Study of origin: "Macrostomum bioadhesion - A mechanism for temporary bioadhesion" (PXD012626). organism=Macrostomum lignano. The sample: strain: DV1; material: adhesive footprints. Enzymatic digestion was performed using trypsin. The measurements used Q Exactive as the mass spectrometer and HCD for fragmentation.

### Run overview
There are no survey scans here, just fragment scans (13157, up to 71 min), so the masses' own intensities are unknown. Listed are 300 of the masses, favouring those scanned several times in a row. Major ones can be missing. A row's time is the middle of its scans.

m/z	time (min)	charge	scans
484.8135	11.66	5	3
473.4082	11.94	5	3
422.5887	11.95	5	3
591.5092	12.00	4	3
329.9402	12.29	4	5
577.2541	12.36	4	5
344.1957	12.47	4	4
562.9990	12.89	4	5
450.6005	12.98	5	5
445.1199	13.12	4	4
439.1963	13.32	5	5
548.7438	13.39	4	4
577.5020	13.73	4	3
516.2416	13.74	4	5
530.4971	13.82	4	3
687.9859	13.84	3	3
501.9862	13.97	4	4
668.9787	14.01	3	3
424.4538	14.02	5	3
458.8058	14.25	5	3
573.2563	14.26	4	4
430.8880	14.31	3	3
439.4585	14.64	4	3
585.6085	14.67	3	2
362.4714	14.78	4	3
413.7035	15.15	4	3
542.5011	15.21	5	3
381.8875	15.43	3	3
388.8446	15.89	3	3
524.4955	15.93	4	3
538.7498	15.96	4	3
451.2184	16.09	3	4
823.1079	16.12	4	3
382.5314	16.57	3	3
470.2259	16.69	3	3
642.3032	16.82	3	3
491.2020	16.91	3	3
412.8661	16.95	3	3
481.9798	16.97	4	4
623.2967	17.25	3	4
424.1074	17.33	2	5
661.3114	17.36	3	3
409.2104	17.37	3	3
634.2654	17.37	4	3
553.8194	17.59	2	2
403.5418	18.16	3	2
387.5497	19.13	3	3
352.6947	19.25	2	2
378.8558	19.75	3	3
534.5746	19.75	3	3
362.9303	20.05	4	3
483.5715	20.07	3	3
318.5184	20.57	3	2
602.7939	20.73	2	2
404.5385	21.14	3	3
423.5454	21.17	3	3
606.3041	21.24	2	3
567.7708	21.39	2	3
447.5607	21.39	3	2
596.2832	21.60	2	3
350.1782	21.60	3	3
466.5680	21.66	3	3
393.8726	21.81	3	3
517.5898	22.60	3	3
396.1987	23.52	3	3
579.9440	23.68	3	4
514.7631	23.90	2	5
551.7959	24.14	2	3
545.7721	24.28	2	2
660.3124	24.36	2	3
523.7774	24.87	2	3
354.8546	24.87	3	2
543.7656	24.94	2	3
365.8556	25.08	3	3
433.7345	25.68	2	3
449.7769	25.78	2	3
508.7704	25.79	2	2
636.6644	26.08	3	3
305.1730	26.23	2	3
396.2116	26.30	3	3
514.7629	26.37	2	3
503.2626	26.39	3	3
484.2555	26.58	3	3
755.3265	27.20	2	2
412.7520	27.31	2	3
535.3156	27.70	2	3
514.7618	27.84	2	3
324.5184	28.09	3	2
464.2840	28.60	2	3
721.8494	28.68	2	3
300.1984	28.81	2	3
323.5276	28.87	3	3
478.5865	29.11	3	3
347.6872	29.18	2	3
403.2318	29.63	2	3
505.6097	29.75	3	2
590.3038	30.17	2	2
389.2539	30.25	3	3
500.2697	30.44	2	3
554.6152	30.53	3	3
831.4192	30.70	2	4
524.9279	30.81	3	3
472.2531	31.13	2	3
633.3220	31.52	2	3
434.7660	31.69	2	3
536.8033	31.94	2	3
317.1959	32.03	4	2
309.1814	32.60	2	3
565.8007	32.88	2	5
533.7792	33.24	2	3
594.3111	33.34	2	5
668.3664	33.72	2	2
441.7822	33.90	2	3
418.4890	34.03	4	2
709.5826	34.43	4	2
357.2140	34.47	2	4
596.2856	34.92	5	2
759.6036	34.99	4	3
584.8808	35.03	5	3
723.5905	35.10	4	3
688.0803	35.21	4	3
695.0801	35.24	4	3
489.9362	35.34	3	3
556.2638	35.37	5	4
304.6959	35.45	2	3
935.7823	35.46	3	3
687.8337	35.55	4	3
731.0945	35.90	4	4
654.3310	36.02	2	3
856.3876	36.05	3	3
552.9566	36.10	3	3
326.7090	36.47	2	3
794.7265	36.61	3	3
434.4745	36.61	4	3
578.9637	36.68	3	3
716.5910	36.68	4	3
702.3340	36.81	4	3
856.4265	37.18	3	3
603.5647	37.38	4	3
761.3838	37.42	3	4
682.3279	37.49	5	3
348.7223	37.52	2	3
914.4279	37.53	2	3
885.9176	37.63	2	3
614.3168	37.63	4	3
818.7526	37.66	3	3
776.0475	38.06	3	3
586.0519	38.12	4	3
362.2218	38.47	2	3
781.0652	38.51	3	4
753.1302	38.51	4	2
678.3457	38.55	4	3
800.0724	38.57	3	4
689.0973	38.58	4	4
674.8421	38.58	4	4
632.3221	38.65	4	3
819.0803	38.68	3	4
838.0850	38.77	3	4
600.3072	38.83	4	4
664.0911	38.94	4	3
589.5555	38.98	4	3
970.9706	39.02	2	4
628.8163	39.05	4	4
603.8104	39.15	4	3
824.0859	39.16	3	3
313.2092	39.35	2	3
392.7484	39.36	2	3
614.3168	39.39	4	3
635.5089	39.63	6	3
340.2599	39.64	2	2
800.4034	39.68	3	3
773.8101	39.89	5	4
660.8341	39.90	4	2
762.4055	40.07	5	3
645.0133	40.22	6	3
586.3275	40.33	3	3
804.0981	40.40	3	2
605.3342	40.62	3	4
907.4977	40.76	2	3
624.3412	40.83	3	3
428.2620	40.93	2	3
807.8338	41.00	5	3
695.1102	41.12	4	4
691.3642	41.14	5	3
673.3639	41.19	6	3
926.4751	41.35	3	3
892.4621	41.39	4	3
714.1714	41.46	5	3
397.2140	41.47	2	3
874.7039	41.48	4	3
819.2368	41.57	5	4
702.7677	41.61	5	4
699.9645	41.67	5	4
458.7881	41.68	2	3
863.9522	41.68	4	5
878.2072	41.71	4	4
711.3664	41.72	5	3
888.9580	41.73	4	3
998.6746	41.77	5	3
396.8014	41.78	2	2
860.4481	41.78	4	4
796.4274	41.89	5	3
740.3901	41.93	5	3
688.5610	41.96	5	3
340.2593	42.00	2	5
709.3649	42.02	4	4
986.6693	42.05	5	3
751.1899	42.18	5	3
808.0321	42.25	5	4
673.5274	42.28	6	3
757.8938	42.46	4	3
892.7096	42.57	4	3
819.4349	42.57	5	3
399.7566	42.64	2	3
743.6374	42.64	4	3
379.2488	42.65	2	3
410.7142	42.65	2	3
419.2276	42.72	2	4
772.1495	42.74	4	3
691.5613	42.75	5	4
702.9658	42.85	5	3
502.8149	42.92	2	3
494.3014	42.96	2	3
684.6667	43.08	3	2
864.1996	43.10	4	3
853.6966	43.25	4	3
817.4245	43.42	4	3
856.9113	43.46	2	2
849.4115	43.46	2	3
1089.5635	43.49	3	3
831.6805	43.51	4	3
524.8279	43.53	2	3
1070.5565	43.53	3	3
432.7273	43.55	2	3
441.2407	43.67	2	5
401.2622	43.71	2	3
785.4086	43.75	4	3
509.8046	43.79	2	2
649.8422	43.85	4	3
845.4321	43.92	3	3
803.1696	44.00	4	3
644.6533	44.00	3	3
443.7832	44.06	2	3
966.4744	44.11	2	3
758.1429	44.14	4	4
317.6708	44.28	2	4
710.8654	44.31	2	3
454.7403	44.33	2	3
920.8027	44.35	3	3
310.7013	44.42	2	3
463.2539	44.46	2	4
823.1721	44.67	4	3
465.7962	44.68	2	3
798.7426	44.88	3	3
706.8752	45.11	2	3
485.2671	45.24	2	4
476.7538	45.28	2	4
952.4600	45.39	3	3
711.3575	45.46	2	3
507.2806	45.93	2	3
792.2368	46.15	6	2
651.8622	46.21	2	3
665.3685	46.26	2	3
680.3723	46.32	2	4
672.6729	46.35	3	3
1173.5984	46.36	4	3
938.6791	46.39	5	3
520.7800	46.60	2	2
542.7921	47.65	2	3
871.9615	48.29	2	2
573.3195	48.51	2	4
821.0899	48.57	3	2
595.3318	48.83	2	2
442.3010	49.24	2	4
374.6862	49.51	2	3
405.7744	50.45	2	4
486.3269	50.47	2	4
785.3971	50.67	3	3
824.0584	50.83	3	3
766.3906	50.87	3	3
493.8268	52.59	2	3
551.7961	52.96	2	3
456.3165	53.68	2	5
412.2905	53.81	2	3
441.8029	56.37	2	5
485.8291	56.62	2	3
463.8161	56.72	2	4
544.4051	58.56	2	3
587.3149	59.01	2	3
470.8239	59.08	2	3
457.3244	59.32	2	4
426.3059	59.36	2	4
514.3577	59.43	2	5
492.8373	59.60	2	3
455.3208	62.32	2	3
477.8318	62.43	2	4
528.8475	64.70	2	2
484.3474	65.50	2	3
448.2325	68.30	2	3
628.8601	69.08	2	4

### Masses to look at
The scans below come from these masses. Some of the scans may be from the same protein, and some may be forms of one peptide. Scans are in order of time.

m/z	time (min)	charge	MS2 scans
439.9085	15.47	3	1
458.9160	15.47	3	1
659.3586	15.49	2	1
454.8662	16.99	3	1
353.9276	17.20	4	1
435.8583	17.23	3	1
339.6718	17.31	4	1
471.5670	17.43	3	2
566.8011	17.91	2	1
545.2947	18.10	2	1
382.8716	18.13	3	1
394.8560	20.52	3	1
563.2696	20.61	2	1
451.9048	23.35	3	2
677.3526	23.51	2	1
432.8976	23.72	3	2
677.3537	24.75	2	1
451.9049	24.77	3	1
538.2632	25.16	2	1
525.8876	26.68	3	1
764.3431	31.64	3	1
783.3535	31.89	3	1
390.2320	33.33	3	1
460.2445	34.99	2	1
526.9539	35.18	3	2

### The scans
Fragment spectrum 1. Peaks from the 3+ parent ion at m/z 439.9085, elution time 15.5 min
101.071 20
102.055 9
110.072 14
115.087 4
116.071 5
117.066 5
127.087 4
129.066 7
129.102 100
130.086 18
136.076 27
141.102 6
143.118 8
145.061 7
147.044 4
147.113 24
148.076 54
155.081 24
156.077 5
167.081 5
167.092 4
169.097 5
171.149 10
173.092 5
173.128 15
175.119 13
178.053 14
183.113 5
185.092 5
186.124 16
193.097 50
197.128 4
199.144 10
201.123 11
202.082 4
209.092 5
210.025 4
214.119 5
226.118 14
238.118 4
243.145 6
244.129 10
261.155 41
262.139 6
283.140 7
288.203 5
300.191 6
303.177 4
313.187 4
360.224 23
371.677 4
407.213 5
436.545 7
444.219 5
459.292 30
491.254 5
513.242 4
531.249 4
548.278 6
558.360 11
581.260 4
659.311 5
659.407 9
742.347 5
Annotated peaks:
147.113 → y_1 +K
261.155 → y_2 +N
360.224 → y_3 +V
459.292 → y_4 +V
558.360 → y_5 +V
659.407 → y_6 +T
186.124 → b_2 +GK
243.145 → b_3 +G
444.219 → b_6 +GSG
531.249 → b_7 +S
659.311 → b_8 +Q
129.102 → y_1-18
130.086 → y_1-17
244.129 → y_2-17
169.097 → b_2-17
226.118 → b_3-17
283.140 → b_4-17
513.242 → b_7-18
742.347 → b_9-18
371.677 → b_9-18^2
202.082 → int. GGS
300.191 → int. TVV
313.187 → int. VVN
101.071 → immonium Q
Plausible peptides:
1. GKGGSGSQTVVVNK 0.99
Source protein: GON domain-containing protein (A0A1I8G1P9)

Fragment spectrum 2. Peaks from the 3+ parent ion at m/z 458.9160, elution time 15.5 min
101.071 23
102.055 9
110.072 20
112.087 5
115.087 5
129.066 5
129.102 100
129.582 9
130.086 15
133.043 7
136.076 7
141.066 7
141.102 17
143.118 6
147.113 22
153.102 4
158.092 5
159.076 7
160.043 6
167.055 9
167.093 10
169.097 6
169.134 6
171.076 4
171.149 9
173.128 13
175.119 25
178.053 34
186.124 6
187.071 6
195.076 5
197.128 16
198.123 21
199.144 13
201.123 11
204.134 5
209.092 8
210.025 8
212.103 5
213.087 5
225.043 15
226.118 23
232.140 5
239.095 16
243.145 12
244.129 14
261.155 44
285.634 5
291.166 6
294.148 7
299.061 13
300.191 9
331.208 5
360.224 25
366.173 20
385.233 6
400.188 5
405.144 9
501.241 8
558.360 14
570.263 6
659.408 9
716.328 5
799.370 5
Annotated peaks:
147.113 → y_1 +K
261.155 → y_2 +N
360.224 → y_3 +V
558.360 → y_5 +VV
659.408 → y_6 +T
243.145 → b_2 +(cam)-GK
501.241 → b_6
716.328 → b_8 +SQ
129.102 → y_1-18
130.086 → y_1-17
244.129 → y_2-17
385.233 → y_7-18^2
226.118 → b_2-17
570.263 → b_7-18
285.634 → b_7-18^2
799.370 → b_9-18
400.188 → b_9-18^2
300.191 → int. TVV
101.071 → immonium Q
Plausible peptides:
1. (cam)-GKGGSGSQTVVVNK 0.50
2. GK(cam)GGSGSQTVVVNK 0.05
3. none of these 0.45
Same sequence; the site is what is uncertain.
Source protein: GON domain-containing protein (A0A1I8G1P9), if the peptide is right

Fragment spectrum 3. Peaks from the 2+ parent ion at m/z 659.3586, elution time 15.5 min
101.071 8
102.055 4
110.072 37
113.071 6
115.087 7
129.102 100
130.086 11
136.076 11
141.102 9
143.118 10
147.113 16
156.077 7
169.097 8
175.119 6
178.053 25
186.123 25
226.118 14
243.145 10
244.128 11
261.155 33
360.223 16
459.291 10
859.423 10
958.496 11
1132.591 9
Same neutral mass as scan 1, in a different charge state and at about the same time. Recurring here: scan 1's b_2, b_3, y_1, y_2, y_3 and y_4.
Annotated peaks:
147.113 → y_1 +K
261.155 → y_2 +N
360.223 → y_3 +V
459.291 → y_4 +V
1132.591 → y_12
186.123 → b_2 +GK
243.145 → b_3 +G
859.423 → b_10
958.496 → b_11 +V
129.102 → y_1-18
130.086 → y_1-17
244.128 → y_2-17
169.097 → b_2-17
226.118 → b_3-17
101.071 → immonium Q
Plausible peptides:
1. GKGGSGSQTVVVNK 0.90
Source protein: GON domain-containing protein (A0A1I8G1P9)

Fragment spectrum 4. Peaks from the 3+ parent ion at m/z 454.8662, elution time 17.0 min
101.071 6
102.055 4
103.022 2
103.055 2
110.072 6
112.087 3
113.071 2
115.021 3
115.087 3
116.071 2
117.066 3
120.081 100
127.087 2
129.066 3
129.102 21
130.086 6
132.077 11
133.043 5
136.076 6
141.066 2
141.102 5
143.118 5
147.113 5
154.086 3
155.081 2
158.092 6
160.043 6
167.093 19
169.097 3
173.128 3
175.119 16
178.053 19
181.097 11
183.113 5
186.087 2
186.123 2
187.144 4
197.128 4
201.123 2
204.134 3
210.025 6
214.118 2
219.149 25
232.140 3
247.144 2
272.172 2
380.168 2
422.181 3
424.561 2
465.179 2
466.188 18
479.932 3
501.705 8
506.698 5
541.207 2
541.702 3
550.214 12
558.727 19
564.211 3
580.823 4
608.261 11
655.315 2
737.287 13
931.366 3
Annotated peaks:
175.119 → y_1 +R
422.181 → y_3 +C(cam)S
737.287 → y_6 +GEE
931.366 → y_7 +H(cam)
466.188 → y_7^2
501.705 → y_8^2 +A
558.727 → y_9^2 +N
608.261 → y_10^2 +V
247.144 → b_2 +FV
158.092 → y_1-17
550.214 → y_9-17^2
219.149 → a_2
186.087 → int. NA
186.123 → int. VN-28
214.118 → int. VN
380.168 → int. NAH(cam)
102.055 → immonium E
110.072 → immonium H
112.087 → immonium R-17
120.081 → immonium F
133.043 → immonium C(cam)
Plausible peptides:
1. FVNAH(cam)GEEC(cam)SR 0.75
2. none of these 0.25
Source protein: GON domain-containing protein (A0A1I8G1P9), if the peptide is right

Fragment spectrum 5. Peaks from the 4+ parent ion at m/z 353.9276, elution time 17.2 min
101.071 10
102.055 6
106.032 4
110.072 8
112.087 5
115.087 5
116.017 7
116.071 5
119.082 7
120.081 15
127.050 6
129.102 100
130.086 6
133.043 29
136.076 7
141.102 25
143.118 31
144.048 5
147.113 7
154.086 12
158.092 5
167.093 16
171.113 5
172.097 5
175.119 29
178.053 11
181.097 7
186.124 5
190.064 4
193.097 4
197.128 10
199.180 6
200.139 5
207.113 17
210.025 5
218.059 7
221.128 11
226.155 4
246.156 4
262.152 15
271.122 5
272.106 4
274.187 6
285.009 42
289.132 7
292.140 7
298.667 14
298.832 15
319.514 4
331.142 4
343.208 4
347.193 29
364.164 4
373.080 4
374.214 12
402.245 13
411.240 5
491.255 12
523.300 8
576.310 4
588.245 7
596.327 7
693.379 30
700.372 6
Annotated peaks:
175.119 → y_1 +R
274.187 → y_2 +V
402.245 → y_3 +Q
596.327 → y_4 +H(cam)
298.667 → y_4^2
693.379 → y_5 +P
347.193 → y_5^2
411.240 → y_6^2 +K
491.255 → y_7^2 +C(cam)
576.310 → y_9^2 +GL
158.092 → y_1-17
331.142 → int. C(cam)GL
101.071 → immonium Q
110.072 → immonium H
112.087 → immonium R-17
133.043 → immonium C(cam)
Plausible peptides:
1. TC(cam)GLC(cam)KPH(cam)QVR 0.90
Source protein: GON domain-containing protein (A0A1I8G1P9)

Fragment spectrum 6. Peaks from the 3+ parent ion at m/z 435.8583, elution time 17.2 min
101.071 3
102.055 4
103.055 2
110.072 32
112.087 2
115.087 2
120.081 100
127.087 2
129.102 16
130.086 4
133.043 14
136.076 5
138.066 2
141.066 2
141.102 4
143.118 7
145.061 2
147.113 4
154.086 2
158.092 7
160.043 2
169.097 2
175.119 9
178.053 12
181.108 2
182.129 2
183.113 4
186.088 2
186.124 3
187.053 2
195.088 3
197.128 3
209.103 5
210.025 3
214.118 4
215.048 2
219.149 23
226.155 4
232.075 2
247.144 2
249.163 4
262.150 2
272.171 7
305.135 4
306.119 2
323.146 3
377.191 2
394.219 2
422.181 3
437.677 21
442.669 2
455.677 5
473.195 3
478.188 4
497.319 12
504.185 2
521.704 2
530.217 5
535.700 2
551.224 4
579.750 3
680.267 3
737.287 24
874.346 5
Annotated peaks:
175.119 → y_1 +R
262.150 → y_2 +S
422.181 → y_3 +C(cam)
551.224 → y_4 +E
680.267 → y_5 +E
737.287 → y_6 +G
874.346 → y_7 +H
437.677 → y_7^2
473.195 → y_8^2 +A
530.217 → y_9^2 +N
579.750 → y_10^2 +V
247.144 → b_2 +FV
158.092 → y_1-17
521.704 → y_9-17^2
219.149 → a_2
181.108 → int. AH-28
186.088 → int. NA
186.124 → int. VN-28
195.088 → int. HG
209.103 → int. AH
214.118 → int. VN
323.146 → int. NAH
102.055 → immonium E
110.072 → immonium H
112.087 → immonium R-17
120.081 → immonium F
133.043 → immonium C(cam)
Plausible peptides:
1. FVNAHGEEC(cam)SR 0.99
Source protein: GON domain-containing protein (A0A1I8G1P9)

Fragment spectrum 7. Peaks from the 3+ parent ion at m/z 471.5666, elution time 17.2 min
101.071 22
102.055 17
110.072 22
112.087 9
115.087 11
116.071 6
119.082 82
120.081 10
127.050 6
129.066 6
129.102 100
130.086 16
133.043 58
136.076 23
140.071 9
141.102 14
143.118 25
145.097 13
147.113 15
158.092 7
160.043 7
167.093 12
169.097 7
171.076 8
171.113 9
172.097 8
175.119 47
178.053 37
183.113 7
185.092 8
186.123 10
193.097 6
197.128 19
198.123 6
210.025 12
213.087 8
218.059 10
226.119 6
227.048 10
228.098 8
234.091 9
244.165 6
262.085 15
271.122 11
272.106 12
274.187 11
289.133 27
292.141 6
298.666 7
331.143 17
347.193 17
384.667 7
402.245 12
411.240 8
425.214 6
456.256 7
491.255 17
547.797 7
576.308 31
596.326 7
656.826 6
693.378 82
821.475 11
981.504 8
The same neutral mass as scan 5, in a different charge state and at about the same time. Recurring here: scan 5's y_3, y_4, y_4^2, y_5, y_5^2, y_6^2, y_7^2 and y_9^2.
Annotated peaks:
175.119 → y_1 +R
274.187 → y_2 +V
402.245 → y_3 +Q
596.326 → y_4 +H(cam)
298.666 → y_4^2
693.378 → y_5 +P
347.193 → y_5^2
821.475 → y_6 +K
411.240 → y_6^2
981.504 → y_7 +C(cam)
491.255 → y_7^2
547.797 → y_8^2 +L
576.308 → y_9^2 +G
262.085 → b_2 +TC(cam)
158.092 → y_1-17
234.091 → a_2
331.143 → int. C(cam)GL
101.071 → immonium Q
110.072 → immonium H
112.087 → immonium R-17
133.043 → immonium C(cam)
Plausible peptides:
1. TC(cam)GLC(cam)KPH(cam)QVR 0.90
Source protein: GON domain-containing protein (A0A1I8G1P9)

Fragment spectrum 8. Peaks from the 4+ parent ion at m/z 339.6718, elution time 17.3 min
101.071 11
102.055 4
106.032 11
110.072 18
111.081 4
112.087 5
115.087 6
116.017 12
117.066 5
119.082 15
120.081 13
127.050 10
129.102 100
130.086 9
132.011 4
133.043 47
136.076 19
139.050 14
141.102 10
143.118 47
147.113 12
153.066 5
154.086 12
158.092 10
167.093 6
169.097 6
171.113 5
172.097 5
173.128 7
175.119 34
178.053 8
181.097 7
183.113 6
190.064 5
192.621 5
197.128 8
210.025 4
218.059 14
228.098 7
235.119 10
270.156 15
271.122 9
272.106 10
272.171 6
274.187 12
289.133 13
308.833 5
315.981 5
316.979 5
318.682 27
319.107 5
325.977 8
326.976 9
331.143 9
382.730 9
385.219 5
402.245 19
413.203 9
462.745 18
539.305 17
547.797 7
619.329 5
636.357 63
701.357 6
Relative to scan 7, this peptide measures about 57.02 Da lighter. Shared peaks include that scan's y_1, y_2 and y_3. Shifted by that mass, divided by the ion's charge: that scan's y_4 to 539.305, y_4^2 to 270.156, y_5 to 636.357, y_5^2 to 318.682, y_6^2 to 382.730.
Annotated peaks:
175.119 → y_1 +R
274.187 → y_2 +V
402.245 → y_3 +Q
539.305 → y_4 +H
270.156 → y_4^2
636.357 → y_5 +P
318.682 → y_5^2
382.730 → y_6^2 +K
462.745 → y_7^2 +C(cam)
308.833 → y_7^3
547.797 → y_9^2 +GL
319.107 → b_3 +TC(cam)G
158.092 → y_1-17
385.219 → y_3-17
619.329 → y_5-17
331.143 → int. C(cam)GL
101.071 → immonium Q
110.072 → immonium H
112.087 → immonium R-17
133.043 → immonium C(cam)
Plausible peptides:
1. TC(cam)GLC(cam)KPHQVR 0.99
Source protein: GON domain-containing protein (A0A1I8G1P9)

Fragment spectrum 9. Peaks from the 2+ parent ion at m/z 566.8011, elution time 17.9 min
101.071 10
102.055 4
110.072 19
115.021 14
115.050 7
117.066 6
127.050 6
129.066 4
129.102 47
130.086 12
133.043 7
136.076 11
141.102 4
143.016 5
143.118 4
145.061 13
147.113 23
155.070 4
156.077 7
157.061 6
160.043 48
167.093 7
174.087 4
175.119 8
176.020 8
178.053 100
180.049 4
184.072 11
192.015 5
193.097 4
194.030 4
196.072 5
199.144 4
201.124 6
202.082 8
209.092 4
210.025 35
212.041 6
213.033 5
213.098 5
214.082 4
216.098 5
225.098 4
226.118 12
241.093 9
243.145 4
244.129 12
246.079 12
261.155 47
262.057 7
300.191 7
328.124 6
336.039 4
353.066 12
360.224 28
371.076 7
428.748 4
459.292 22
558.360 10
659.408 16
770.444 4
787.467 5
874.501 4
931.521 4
Compared with scan 3, this peptide measures about 185.12 Da lighter. Shared peaks include scan 3's y_1, y_2, y_3 and y_4.
Annotated peaks:
147.113 → y_1 +K
261.155 → y_2 +N
360.224 → y_3 +V
459.292 → y_4 +V
558.360 → y_5 +V
659.408 → y_6 +T
787.467 → y_7 +Q
874.501 → y_8 +S
931.521 → y_9 +G
115.050 → b_2 +GG
202.082 → b_3 +S
129.102 → y_1-18
130.086 → y_1-17
243.145 → y_2-18
244.129 → y_2-17
770.444 → y_7-17
428.748 → y_8-18^2
184.072 → b_3-18
241.093 → b_4-18
328.124 → b_5-18
174.087 → a_3
300.191 → int. TVV
101.071 → immonium Q
Plausible peptides:
1. GGSGSQTVVVNK 0.99
Source protein: GON domain-containing protein (A0A1I8G1P9)

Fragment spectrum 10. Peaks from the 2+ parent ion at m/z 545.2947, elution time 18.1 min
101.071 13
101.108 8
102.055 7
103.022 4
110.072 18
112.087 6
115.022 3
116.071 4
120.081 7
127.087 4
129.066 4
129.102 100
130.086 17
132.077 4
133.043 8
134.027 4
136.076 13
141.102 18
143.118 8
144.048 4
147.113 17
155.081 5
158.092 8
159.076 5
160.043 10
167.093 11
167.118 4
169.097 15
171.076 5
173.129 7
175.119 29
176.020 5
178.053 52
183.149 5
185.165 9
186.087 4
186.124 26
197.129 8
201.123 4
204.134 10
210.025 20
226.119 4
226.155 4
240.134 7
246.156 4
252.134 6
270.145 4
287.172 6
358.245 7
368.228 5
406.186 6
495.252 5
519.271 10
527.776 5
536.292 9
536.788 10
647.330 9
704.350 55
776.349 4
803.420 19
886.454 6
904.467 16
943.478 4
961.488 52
Annotated peaks:
175.119 → y_1 +R
246.156 → y_2 +A
406.186 → y_3 +C(cam)
519.271 → y_4 +I
647.330 → y_5 +Q
704.350 → y_6 +G
803.420 → y_7 +V
904.467 → y_8 +T
961.488 → y_9 +G
186.124 → b_2 +KG
287.172 → b_3 +T
158.092 → y_1-17
886.454 → y_8-18
943.478 → y_9-18
169.097 → b_2-17
270.145 → b_3-17
368.228 → b_4-18
101.108 → a_1
536.292 → p-18^2
536.788 → p-17^2
101.071 → immonium Q
112.087 → immonium R-17
133.043 → immonium C(cam)
Plausible peptides:
1. KGTVGQIC(cam)AR 0.99
Source protein: GON domain-containing protein (A0A1I8G1P9)

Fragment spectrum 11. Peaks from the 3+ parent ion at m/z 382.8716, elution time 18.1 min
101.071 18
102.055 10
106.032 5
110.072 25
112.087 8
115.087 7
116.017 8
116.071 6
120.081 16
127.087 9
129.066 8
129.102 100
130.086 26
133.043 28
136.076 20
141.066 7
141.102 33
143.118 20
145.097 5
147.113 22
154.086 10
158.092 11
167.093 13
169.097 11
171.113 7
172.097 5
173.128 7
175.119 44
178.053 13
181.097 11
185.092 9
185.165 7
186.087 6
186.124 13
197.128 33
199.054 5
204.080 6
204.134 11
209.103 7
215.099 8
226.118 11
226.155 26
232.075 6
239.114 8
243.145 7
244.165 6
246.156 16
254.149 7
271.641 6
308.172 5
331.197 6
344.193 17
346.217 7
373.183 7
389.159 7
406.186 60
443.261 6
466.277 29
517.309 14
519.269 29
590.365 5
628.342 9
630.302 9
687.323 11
Relative to scan 10, the neutral mass is about 57.02 Da heavier. The peaks in common include scan 10's y_1, y_2, y_3 and y_4. Moved by the same mass: scan 10's b_2 to 243.145, b_3 to 344.193.
Annotated peaks:
175.119 → y_1 +R
246.156 → y_2 +A
406.186 → y_3 +C(cam)
519.269 → y_4 +I
186.124 → b_1 +(cam)-K
243.145 → b_2 +G
344.193 → b_3 +T
443.261 → b_4 +V
628.342 → b_6 +GQ
158.092 → y_1-17
389.159 → y_3-17
630.302 → y_5-17
687.323 → y_6-17
226.118 → b_2-17
101.071 → immonium Q
112.087 → immonium R-17
133.043 → immonium C(cam)
Plausible peptides:
1. (cam)-KGTVGQIC(cam)AR 0.80
2. K(cam)GTVGQIC(cam)AR 0.05
Same sequence; the site is what is uncertain.
Source protein: GON domain-containing protein (A0A1I8G1P9)

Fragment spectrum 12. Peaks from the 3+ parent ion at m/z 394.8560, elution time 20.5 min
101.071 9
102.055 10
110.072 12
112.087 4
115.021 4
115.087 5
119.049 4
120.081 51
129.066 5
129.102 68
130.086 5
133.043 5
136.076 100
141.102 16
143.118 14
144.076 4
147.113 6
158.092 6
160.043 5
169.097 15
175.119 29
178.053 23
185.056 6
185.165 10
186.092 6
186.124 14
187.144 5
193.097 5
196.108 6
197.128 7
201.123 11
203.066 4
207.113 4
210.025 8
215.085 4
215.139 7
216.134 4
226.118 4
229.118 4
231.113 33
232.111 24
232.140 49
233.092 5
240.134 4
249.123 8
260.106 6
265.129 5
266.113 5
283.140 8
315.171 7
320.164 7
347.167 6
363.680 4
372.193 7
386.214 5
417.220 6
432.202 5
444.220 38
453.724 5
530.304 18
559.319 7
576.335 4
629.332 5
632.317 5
Annotated peaks:
175.119 → y_1 +R
232.140 → y_2 +G
347.167 → y_3 +D
444.220 → y_4 +P
629.332 → y_5 +K(cam)
315.171 → y_5^2
372.193 → y_6^2 +N
453.724 → y_7^2 +Y
158.092 → y_1-17
363.680 → y_6-17^2
102.055 → a_1
249.123 → a_2
112.087 → immonium R-17
120.081 → immonium F
136.076 → immonium Y
Plausible peptides:
1. EFYNK(cam)PDGR 0.90
Source protein: GON domain-containing protein (A0A1I8G1P9)

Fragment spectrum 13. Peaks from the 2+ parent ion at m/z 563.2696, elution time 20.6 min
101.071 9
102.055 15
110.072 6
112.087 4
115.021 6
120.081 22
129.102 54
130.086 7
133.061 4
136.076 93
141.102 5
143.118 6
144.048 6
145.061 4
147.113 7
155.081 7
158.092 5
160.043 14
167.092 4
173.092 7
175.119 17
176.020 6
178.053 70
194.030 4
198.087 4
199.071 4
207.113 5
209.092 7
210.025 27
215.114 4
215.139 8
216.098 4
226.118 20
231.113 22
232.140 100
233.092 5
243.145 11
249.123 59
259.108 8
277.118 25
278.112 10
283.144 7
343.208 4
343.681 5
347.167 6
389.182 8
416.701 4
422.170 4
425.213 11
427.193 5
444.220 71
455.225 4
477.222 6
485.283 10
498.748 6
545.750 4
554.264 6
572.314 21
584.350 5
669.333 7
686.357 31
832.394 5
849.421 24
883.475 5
Compared with scan 12, the neutral mass is about 57.02 Da lighter. The peaks in common include that scan's y_1, y_2, y_3 and y_4. Shifted by that mass, divided by the ion's charge: scan 12's y_5 to 572.314, y_6^2 to 343.681, y_7^2 to 425.213.
Annotated peaks:
175.119 → y_1 +R
232.140 → y_2 +G
347.167 → y_3 +D
444.220 → y_4 +P
572.314 → y_5 +K
686.357 → y_6 +N
343.681 → y_6^2
849.421 → y_7 +Y
425.213 → y_7^2
498.748 → y_8^2 +F
277.118 → b_2 +EF
158.092 → y_1-17
215.114 → y_2-17
427.193 → y_4-17
669.333 → y_6-17
832.394 → y_7-17
416.701 → y_7-17^2
259.108 → b_2-18
422.170 → b_3-18
102.055 → a_1
249.123 → a_2
554.264 → p-18^2
243.145 → int. NK
278.112 → int. YN
455.225 → int. NKPD
112.087 → immonium R-17
120.081 → immonium F
136.076 → immonium Y
Plausible peptides:
1. EFYNKPDGR 0.99
Source protein: GON domain-containing protein (A0A1I8G1P9)

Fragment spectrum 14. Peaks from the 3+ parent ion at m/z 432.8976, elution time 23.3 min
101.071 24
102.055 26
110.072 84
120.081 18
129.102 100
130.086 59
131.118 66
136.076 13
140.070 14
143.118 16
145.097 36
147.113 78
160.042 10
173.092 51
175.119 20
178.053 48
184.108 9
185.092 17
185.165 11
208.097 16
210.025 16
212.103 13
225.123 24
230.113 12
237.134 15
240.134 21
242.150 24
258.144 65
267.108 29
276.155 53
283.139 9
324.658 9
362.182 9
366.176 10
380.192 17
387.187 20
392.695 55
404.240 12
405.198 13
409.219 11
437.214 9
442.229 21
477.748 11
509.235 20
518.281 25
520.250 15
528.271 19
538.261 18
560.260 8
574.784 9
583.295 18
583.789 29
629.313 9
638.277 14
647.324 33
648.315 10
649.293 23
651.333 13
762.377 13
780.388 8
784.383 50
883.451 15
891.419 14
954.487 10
Annotated peaks:
147.113 → y_1 +K
276.155 → y_2 +E
405.198 → y_3 +E
518.281 → y_4 +I
647.324 → y_5 +E
784.383 → y_6 +H
392.695 → y_6^2
883.451 → y_7 +V
442.229 → y_7^2
954.487 → y_8 +A
477.748 → y_8^2
528.271 → y_9^2 +T
242.150 → b_2 +IQ
129.102 → y_1-18
130.086 → y_1-17
258.144 → y_2-18
387.187 → y_3-18
629.313 → y_5-18
583.295 → y_10-18^2
583.789 → y_10-17^2
225.123 → b_2-17
762.377 → b_7-17
145.097 → int. TA-28
173.092 → int. TA
212.103 → int. QT-18
230.113 → int. QT
237.134 → int. VH
267.108 → int. HE
362.182 → int. HEI-18
366.176 → int. VHE
380.192 → int. HEI
409.219 → int. TAVH
437.214 → int. AVHE
509.235 → int. HEIE
101.071 → immonium Q
102.055 → immonium E
110.072 → immonium H
Plausible peptides:
1. IQTAVHEIEEK 0.99
Source protein: GON domain-containing protein (A0A1I8G1P9)

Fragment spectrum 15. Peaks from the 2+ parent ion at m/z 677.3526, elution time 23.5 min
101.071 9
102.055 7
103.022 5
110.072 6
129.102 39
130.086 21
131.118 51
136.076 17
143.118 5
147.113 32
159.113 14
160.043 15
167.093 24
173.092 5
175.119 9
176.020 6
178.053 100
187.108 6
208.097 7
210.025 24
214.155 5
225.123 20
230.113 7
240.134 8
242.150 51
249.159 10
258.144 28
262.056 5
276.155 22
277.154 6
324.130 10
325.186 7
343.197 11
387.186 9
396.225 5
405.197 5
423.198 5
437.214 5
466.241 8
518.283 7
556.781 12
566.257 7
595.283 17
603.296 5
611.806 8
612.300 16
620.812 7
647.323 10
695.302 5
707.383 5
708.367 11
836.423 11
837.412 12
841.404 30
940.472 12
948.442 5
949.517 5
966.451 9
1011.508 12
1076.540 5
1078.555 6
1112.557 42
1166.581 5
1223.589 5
Against scan 14, the neutral mass is about 57.02 Da heavier. Recurring here: that scan's b_2, y_1, y_2, y_3, y_4 and y_5. Shifted by that mass, divided by the ion's charge: that scan's y_6 to 841.404, y_7 to 940.472, y_8 to 1011.508, y_9^2 to 556.781.
Annotated peaks:
147.113 → y_1 +K
276.155 → y_2 +E
405.197 → y_3 +E
518.283 → y_4 +I
647.323 → y_5 +E
841.404 → y_6 +H(cam)
940.472 → y_7 +V
1011.508 → y_8 +A
1112.557 → y_9 +T
556.781 → y_9^2
620.812 → y_10^2 +Q
242.150 → b_2 +IQ
343.197 → b_3 +T
707.383 → b_6 +AVH(cam)
836.423 → b_7 +E
949.517 → b_8 +I
1078.555 → b_9 +E
129.102 → y_1-18
130.086 → y_1-17
258.144 → y_2-18
387.186 → y_3-18
1223.589 → y_10-17
611.806 → y_10-18^2
612.300 → y_10-17^2
225.123 → b_2-17
325.186 → b_3-18
396.225 → b_4-18
214.155 → a_2
173.092 → int. TA
230.113 → int. QT
324.130 → int. H(cam)E
423.198 → int. VH(cam)E
437.214 → int. H(cam)EI
466.241 → int. TAVH(cam)
566.257 → int. H(cam)EIE
101.071 → immonium Q
102.055 → immonium E
110.072 → immonium H
Plausible peptides:
1. IQTAVH(cam)EIEEK 0.90
Source protein: GON domain-containing protein (A0A1I8G1P9)

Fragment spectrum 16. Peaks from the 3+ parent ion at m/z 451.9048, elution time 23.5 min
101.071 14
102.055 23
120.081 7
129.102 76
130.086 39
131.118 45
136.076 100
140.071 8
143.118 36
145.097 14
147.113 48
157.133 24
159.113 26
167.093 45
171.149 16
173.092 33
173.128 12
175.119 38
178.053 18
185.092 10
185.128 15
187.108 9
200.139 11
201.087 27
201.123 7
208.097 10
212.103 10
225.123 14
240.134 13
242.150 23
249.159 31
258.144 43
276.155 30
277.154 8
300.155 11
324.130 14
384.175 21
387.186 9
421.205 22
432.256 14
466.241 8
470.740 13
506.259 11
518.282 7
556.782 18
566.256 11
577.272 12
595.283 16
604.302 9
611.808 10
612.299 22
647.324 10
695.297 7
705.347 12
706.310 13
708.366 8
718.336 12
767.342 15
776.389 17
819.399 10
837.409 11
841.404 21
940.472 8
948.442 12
The same neutral mass as scan 15, in a different charge state and at about the same time. Shared peaks include scan 15's b_2, y_1, y_2, y_4, y_5, y_6, y_7 and y_9^2.
Annotated peaks:
147.113 → y_1 +K
276.155 → y_2 +E
518.282 → y_4 +IE
647.324 → y_5 +E
841.404 → y_6 +H(cam)
421.205 → y_6^2
940.472 → y_7 +V
470.740 → y_7^2
506.259 → y_8^2 +A
556.782 → y_9^2 +T
242.150 → b_2 +IQ
604.302 → b_10^2
129.102 → y_1-18
130.086 → y_1-17
258.144 → y_2-18
387.186 → y_3-18
611.808 → y_10-18^2
612.299 → y_10-17^2
225.123 → b_2-17
819.399 → b_7-17
466.241 → int. TAVH(cam)
566.256 → int. H(cam)EIE
101.071 → immonium Q
102.055 → immonium E
Plausible peptides:
1. IQTAVH(cam)EIEEK 0.90
Source protein: GON domain-containing protein (A0A1I8G1P9)

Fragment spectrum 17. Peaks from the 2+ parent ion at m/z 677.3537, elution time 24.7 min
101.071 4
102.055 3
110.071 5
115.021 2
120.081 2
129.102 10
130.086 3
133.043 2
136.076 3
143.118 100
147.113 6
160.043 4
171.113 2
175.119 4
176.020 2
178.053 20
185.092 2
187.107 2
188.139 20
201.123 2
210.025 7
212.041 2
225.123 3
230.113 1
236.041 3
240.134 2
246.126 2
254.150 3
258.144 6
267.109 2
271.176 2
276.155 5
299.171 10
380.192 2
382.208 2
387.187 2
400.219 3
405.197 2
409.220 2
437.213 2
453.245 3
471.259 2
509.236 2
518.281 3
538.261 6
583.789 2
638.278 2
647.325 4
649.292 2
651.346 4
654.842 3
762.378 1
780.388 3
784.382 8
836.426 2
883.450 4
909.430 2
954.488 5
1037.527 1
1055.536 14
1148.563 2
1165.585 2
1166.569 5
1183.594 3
The same neutral mass as scan 16, at another charge. A modification may sit on another residue here, which would move the fragments between the two sites. Shared peaks include that scan's y_1, y_2, y_4 and y_5.
Annotated peaks:
147.113 → y_1 +K
276.155 → y_2 +E
405.197 → y_3 +E
518.281 → y_4 +I
647.325 → y_5 +E
784.382 → y_6 +H
883.450 → y_7 +V
954.488 → y_8 +A
1055.536 → y_9 +T
1183.594 → y_10 +Q
171.113 → b_1 +(cam)-I
299.171 → b_2 +Q
400.219 → b_3 +T
471.259 → b_4 +A
836.426 → b_7 +VHE
129.102 → y_1-18
130.086 → y_1-17
258.144 → y_2-18
387.187 → y_3-18
1037.527 → y_9-18
1165.585 → y_10-18
1166.569 → y_10-17
583.789 → y_10-17^2
382.208 → b_3-18
453.245 → b_4-18
143.118 → a_1
271.176 → a_2
230.113 → int. QT
267.109 → int. HE
380.192 → int. HEI
409.220 → int. TAVH
437.213 → int. AVHE
509.236 → int. HEIE
101.071 → immonium Q
102.055 → immonium E
110.071 → immonium H
Plausible peptides:
1. (cam)-IQTAVHEIEEK 0.85
2. none of these 0.15
Source protein: GON domain-containing protein (A0A1I8G1P9)

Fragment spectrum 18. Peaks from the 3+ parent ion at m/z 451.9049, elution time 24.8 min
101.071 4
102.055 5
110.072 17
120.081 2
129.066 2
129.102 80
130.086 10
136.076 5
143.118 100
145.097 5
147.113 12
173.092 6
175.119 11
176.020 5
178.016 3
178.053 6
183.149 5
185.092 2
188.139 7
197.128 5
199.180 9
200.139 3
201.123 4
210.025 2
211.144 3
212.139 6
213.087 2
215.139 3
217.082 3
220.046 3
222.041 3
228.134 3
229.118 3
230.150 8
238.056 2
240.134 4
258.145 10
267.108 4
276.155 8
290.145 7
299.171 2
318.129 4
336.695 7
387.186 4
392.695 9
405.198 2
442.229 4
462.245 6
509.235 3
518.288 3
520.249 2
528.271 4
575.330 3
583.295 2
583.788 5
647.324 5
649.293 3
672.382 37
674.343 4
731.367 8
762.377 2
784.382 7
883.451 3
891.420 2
Same neutral mass as scan 17, in a different charge state and at about the same time. Recurring here: scan 17's b_2, y_1, y_2, y_3, y_5, y_6 and y_7.
Annotated peaks:
147.113 → y_1 +K
276.155 → y_2 +E
405.198 → y_3 +E
647.324 → y_5 +EI
784.382 → y_6 +H
392.695 → y_6^2
883.451 → y_7 +V
442.229 → y_7^2
528.271 → y_9^2 +TA
299.171 → b_2 +(cam)-IQ
129.102 → y_1-18
130.086 → y_1-17
258.145 → y_2-18
387.186 → y_3-18
583.295 → y_10-18^2
583.788 → y_10-17^2
143.118 → a_1
145.097 → int. TA-28
173.092 → int. TA
267.108 → int. HE
509.235 → int. HEIE
101.071 → immonium Q
102.055 → immonium E
110.072 → immonium H
Plausible peptides:
1. (cam)-IQTAVHEIEEK 0.75
2. none of these 0.25
Source protein: GON domain-containing protein (A0A1I8G1P9), if the peptide is right

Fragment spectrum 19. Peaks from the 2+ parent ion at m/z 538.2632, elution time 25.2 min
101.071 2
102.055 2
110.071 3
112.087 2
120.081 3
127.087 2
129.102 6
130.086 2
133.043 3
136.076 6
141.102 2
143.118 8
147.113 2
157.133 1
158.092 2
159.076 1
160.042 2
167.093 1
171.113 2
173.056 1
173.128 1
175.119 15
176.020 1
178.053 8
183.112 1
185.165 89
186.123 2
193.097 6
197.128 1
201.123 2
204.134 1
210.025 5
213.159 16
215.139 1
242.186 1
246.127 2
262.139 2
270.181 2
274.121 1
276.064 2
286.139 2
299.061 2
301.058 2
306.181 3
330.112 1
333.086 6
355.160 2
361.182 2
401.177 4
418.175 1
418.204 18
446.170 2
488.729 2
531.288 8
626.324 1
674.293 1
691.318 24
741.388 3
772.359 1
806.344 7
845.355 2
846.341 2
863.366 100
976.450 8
Annotated peaks:
175.119 → y_1 +R
361.182 → y_3 +GE
418.204 → y_4 +G
531.288 → y_5 +I
691.318 → y_6 +C(cam)
806.344 → y_7 +D
863.366 → y_8 +G
976.450 → y_9 +I
488.729 → y_9^2
213.159 → b_2 +VI
270.181 → b_3 +G
772.359 → b_8
158.092 → y_1-17
401.177 → y_4-17
674.293 → y_6-17
845.355 → y_8-18
846.341 → y_8-17
185.165 → a_2
242.186 → a_3
143.118 → int. IG-28
171.113 → int. IG
173.056 → int. GD
246.127 → int. C(cam)I-28
274.121 → int. C(cam)I
276.064 → int. DC(cam)
286.139 → int. IGD
333.086 → int. GDC(cam)
446.170 → int. IGDC(cam)
102.055 → immonium E
112.087 → immonium R-17
133.043 → immonium C(cam)
Plausible peptides:
1. VIGDC(cam)IGGER 0.99
Source protein: GON domain-containing protein (A0A1I8G1P9)

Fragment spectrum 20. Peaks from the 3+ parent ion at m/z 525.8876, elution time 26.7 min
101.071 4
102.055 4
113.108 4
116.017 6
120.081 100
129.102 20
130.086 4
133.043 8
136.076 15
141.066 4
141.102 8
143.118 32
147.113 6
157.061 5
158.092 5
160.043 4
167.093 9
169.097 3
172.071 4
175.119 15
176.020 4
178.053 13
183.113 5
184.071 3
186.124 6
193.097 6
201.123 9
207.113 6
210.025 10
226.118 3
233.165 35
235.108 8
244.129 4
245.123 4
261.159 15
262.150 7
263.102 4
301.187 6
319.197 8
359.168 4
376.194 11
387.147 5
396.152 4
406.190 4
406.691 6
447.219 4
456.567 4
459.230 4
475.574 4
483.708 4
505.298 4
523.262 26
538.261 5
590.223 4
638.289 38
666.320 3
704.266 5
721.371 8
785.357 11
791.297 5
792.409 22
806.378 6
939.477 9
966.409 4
Annotated peaks:
175.119 → y_1 +R
262.150 → y_2 +S
376.194 → y_3 +N
523.262 → y_4 +F
638.289 → y_5 +D
785.357 → y_6 +F
244.129 → b_2 +KD
590.223 → b_5 +EGC(cam)
704.266 → b_6 +N
791.297 → b_7 +S
396.152 → b_7^2
158.092 → y_1-17
245.123 → y_2-17
359.168 → y_3-17
226.118 → b_2-18
387.147 → b_7-18^2
207.113 → int. SF-28
235.108 → int. SF
263.102 → int. FD
102.055 → immonium E
120.081 → immonium F
133.043 → immonium C(cam)
Plausible peptides:
1. KDEGC(cam)NSFDFNSR 0.99
Source protein: GON domain-containing protein (A0A1I8G1P9)
Probably mixed in: IFATDSVTAK (2+, m/z 526.78): y_1 147.113, b_2 261.159, y_3 319.197, y_5 505.298, y_7 721.371, y_8 792.409, y_9 939.477

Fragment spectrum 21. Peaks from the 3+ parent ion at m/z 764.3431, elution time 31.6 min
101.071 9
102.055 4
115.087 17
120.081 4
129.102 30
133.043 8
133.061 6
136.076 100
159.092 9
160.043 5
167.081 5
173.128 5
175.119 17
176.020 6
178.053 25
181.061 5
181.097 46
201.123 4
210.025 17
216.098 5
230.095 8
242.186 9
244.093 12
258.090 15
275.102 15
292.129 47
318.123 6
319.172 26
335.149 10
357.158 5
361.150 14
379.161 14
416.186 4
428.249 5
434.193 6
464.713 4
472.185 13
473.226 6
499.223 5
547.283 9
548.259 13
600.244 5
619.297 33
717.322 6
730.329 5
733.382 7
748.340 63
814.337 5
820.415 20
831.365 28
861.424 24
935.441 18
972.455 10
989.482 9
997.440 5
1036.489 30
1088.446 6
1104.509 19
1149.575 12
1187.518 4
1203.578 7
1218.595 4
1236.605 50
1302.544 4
Annotated peaks:
175.119 → y_1 +R
335.149 → y_2 +C(cam)
548.259 → y_4 +NV
619.297 → y_5 +A
748.340 → y_6 +E
861.424 → y_7 +I
989.482 → y_8 +Q
1104.509 → y_9 +D
1203.578 → y_10 +V
242.186 → b_2 +LK
428.249 → b_4 +AD
717.322 → b_6 +C(cam)E
831.365 → b_7 +N
416.186 → b_7^2
464.713 → b_8^2 +P
1088.446 → b_9 +C(cam)
1187.518 → b_10 +V
1302.544 → b_11 +D
318.123 → y_2-17
730.329 → y_6-18
972.455 → y_8-17
814.337 → b_7-17
357.158 → int. PC(cam)V
472.185 → int. PC(cam)VD
600.244 → int. PC(cam)VDQ
101.071 → immonium Q
102.055 → immonium E
133.043 → immonium C(cam)
Plausible peptides:
1. LKADC(cam)ENPC(cam)VDQIEANVC(cam)R 0.99
Source protein: GON domain-containing protein (A0A1I8G1P9)
Probably mixed in: YQSLTDSSVLDSGR (2+, m/z 764.37): b_2 292.129, y_3 319.172, b_3 379.161, y_5 547.283, y_7 733.382, y_8 820.415, y_9 935.441, y_10 1036.489, y_11 1149.575, y_12 1236.605

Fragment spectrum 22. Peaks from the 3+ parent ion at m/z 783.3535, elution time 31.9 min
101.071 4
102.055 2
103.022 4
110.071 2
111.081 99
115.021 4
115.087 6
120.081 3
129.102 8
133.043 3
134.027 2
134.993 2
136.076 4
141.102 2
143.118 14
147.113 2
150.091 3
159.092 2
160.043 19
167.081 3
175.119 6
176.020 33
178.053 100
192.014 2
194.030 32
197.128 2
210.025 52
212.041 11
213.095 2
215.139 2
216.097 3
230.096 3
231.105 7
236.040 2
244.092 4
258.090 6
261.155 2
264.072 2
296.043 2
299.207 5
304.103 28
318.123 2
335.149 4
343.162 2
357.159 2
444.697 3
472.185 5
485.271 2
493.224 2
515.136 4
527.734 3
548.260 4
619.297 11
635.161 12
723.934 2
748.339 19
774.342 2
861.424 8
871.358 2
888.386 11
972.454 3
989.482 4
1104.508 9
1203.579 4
Compared with scan 21, this peptide measures about 57.03 Da heavier. Shared peaks include that scan's y_2, y_4, y_5, y_6, y_7, y_8, y_9 and y_10. Shifted by that mass, divided by the ion's charge: that scan's b_4 to 485.271, b_6 to 774.342, b_7 to 888.386, b_7^2 to 444.697, b_8^2 to 493.224.
Annotated peaks:
175.119 → y_1 +R
335.149 → y_2 +C(cam)
548.260 → y_4 +NV
619.297 → y_5 +A
748.339 → y_6 +E
861.424 → y_7 +I
989.482 → y_8 +Q
1104.508 → y_9 +D
1203.579 → y_10 +V
299.207 → b_2 +(cam)-LK
485.271 → b_4 +AD
774.342 → b_6 +C(cam)E
888.386 → b_7 +N
444.697 → b_7^2
493.224 → b_8^2 +P
318.123 → y_2-17
972.454 → y_8-17
141.102 → b_2-18^2
871.358 → b_7-17
143.118 → a_1
101.071 → immonium Q
102.055 → immonium E
133.043 → immonium C(cam)
Plausible peptides:
1. (cam)-LKADC(cam)ENPC(cam)VDQIEANVC(cam)R 0.65
2. LK(cam)ADC(cam)ENPC(cam)VDQIEANVC(cam)R 0.10
3. none of these 0.25
Same sequence; the site is what is uncertain.
Source protein: GON domain-containing protein (A0A1I8G1P9), if the peptide is right

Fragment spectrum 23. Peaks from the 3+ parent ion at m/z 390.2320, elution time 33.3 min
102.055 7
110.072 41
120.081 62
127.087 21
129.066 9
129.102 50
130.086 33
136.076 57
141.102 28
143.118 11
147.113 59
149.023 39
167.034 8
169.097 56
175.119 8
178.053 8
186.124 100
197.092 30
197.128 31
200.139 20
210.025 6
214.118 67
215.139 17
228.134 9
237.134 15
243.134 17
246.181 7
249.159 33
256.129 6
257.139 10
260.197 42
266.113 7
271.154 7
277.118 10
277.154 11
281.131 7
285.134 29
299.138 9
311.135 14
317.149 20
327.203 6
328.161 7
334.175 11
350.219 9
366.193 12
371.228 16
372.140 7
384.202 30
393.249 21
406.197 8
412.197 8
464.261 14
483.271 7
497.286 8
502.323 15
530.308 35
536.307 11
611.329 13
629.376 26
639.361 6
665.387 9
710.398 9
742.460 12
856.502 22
Annotated peaks:
147.113 → y_1 +K
246.181 → y_2 +V
393.249 → y_3 +F
197.128 → y_3^2
530.308 → y_4 +H
629.376 → y_5 +V
742.460 → y_6 +I
856.502 → y_7 +N
214.118 → b_2 +VN
129.102 → y_1-18
130.086 → y_1-17
197.092 → b_2-17
186.124 → a_2
200.139 → int. NI-28
228.134 → int. NI
237.134 → int. VH
257.139 → int. HF-28
285.134 → int. HF
327.203 → int. VNI
328.161 → int. NVN
350.219 → int. IVH
384.202 → int. VHF
464.261 → int. NIVH
483.271 → int. VHFV
497.286 → int. IVHF
110.072 → immonium H
120.081 → immonium F
Plausible peptides:
1. VNVNIVHFVK 0.99
Source protein: GON domain-containing protein (A0A1I8G1P9)

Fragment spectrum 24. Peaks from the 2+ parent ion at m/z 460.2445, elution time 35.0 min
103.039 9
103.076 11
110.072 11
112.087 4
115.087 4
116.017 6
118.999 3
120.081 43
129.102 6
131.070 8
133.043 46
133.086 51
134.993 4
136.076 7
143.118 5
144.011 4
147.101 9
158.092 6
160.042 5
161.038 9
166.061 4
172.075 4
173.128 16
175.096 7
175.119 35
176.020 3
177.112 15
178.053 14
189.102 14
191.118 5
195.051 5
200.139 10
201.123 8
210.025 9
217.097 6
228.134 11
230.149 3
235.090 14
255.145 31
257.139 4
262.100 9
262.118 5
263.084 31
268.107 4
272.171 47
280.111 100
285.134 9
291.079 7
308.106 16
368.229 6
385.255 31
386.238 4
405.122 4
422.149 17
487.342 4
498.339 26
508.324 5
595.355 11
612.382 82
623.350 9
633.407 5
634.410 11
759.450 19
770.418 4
Annotated peaks:
175.119 → y_1 +R
272.171 → y_2 +P
385.255 → y_3 +L
498.339 → y_4 +I
612.382 → y_5 +N
759.450 → y_6 +F
308.106 → b_2 +C(cam)F
422.149 → b_3 +N
158.092 → y_1-17
255.145 → y_2-17
368.229 → y_3-17
595.355 → y_5-17
405.122 → b_3-17
133.043 → a_1
280.111 → a_2
200.139 → int. NI-28
228.134 → int. NI
262.118 → int. FN
112.087 → immonium R-17
120.081 → immonium F
Plausible peptides:
1. C(cam)FNILPR 0.99
Source protein: GON domain-containing protein (A0A1I8G1P9)

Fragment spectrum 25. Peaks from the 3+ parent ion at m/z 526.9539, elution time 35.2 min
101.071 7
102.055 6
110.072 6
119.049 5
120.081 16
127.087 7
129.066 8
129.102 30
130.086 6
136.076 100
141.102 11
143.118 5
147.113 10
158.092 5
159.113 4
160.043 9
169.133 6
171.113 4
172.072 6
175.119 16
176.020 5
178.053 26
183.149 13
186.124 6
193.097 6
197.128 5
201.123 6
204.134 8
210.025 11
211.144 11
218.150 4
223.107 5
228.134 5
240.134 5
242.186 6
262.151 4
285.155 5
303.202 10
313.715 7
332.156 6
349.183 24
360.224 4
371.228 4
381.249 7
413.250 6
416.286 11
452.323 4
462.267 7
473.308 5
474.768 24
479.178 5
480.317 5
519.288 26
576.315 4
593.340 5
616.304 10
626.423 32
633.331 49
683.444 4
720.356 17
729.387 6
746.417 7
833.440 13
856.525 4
Annotated peaks:
175.119 → y_1 +R
262.151 → y_2 +S
349.183 → y_3 +S
462.267 → y_4 +I
519.288 → y_5 +G
633.331 → y_6 +N
746.417 → y_7 +I
242.186 → b_2 +LK
371.228 → b_3 +E
720.356 → b_6 +AYD
833.440 → b_7 +I
158.092 → y_1-17
332.156 → y_3-17
616.304 → y_6-17
729.387 → y_7-17
143.118 → int. GI-28
171.113 → int. GI
172.072 → int. NG
201.123 → int. IS
228.134 → int. IN
285.155 → int. ING
479.178 → int. EAYD
102.055 → immonium E
136.076 → immonium Y
Plausible peptides:
1. LKEAYDIINGISSR 0.99
Source protein: GON domain-containing protein (A0A1I8G1P9)

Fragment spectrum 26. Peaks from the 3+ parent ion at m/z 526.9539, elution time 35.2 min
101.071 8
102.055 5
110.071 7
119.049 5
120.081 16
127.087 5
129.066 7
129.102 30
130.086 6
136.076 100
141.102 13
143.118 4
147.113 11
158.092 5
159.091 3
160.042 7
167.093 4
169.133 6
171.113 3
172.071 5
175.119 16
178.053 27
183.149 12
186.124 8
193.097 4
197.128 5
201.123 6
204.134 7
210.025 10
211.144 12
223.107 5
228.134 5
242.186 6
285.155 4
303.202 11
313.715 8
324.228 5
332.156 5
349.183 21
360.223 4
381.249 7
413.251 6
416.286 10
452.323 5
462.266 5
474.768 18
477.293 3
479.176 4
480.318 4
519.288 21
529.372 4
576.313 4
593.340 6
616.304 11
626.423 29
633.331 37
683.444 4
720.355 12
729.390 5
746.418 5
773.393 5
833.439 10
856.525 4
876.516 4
Same precursor as scan 25 and at about the same time. The peaks in common include that scan's b_6, b_7, y_1, y_3, y_4, y_5, y_6 and y_7.
Annotated peaks:
175.119 → y_1 +R
349.183 → y_3 +SS
462.266 → y_4 +I
519.288 → y_5 +G
633.331 → y_6 +N
746.418 → y_7 +I
242.186 → b_2 +LK
720.355 → b_6
833.439 → b_7 +I
158.092 → y_1-17
332.156 → y_3-17
616.304 → y_6-17
729.390 → y_7-17
285.155 → int. ING
479.176 → int. EAYD
102.055 → immonium E
136.076 → immonium Y
Plausible peptides:
1. LKEAYDIINGISSR 0.99
Source protein: GON domain-containing protein (A0A1I8G1P9)

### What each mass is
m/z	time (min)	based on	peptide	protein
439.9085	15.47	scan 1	GKGGSGSQTVVVNK	GON domain-containing protein (A0A1I8G1P9)
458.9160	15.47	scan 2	(cam)-GKGGSGSQTVVVNK (only a guess)	GON domain-containing protein (A0A1I8G1P9), if the peptide is right
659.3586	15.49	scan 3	GKGGSGSQTVVVNK	GON domain-containing protein (A0A1I8G1P9)
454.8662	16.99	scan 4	FVNAH(cam)GEEC(cam)SR (uncertain)	GON domain-containing protein (A0A1I8G1P9), if the peptide is right
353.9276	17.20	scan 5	TC(cam)GLC(cam)KPH(cam)QVR	GON domain-containing protein (A0A1I8G1P9)
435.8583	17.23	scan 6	FVNAHGEEC(cam)SR	GON domain-containing protein (A0A1I8G1P9)
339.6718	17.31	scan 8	TC(cam)GLC(cam)KPHQVR	GON domain-containing protein (A0A1I8G1P9)
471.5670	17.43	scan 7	TC(cam)GLC(cam)KPH(cam)QVR	GON domain-containing protein (A0A1I8G1P9)
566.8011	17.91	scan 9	GGSGSQTVVVNK	GON domain-containing protein (A0A1I8G1P9)
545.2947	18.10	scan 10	KGTVGQIC(cam)AR	GON domain-containing protein (A0A1I8G1P9)
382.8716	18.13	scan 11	(cam)-KGTVGQIC(cam)AR (site uncertain)	GON domain-containing protein (A0A1I8G1P9)
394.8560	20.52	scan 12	EFYNK(cam)PDGR	GON domain-containing protein (A0A1I8G1P9)
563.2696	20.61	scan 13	EFYNKPDGR	GON domain-containing protein (A0A1I8G1P9)
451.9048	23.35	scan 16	IQTAVH(cam)EIEEK	GON domain-containing protein (A0A1I8G1P9)
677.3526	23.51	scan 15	IQTAVH(cam)EIEEK	GON domain-containing protein (A0A1I8G1P9)
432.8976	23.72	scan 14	IQTAVHEIEEK	GON domain-containing protein (A0A1I8G1P9)
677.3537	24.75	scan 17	(cam)-IQTAVHEIEEK	GON domain-containing protein (A0A1I8G1P9)
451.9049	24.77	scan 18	(cam)-IQTAVHEIEEK (uncertain)	GON domain-containing protein (A0A1I8G1P9), if the peptide is right
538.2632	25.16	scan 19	VIGDC(cam)IGGER	GON domain-containing protein (A0A1I8G1P9)
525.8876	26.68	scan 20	KDEGC(cam)NSFDFNSR	GON domain-containing protein (A0A1I8G1P9)
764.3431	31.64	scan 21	LKADC(cam)ENPC(cam)VDQIEANVC(cam)R	GON domain-containing protein (A0A1I8G1P9)
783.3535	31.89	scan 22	(cam)-LKADC(cam)ENPC(cam)VDQIEANVC(cam)R (uncertain)	GON domain-containing protein (A0A1I8G1P9), if the peptide is right
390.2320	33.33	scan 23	VNVNIVHFVK	GON domain-containing protein (A0A1I8G1P9)
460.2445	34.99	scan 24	C(cam)FNILPR	GON domain-containing protein (A0A1I8G1P9)
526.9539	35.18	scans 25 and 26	LKEAYDIINGISSR	GON domain-containing protein (A0A1I8G1P9)

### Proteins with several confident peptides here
- Scans 1, 3, 5, 6, 7, 8, 9, 10, 11, 12, 13, 14, 15, 16, 17, 19, 20, 21, 23, 24, 25 and 26: 13 peptides of GON domain-containing protein (A0A1I8G1P9). These scans cover residues 3388-3397, 3450-3462, 3490-3499, 3535-3543, 3553-3571, 3659-3668, 3783-3793, 3799-3805, 3830-3840, 3859-3872, 3922-3932 and 3987-4000 of its 4800 residues. Scans 2, 4, 18 and 22 may belong here too.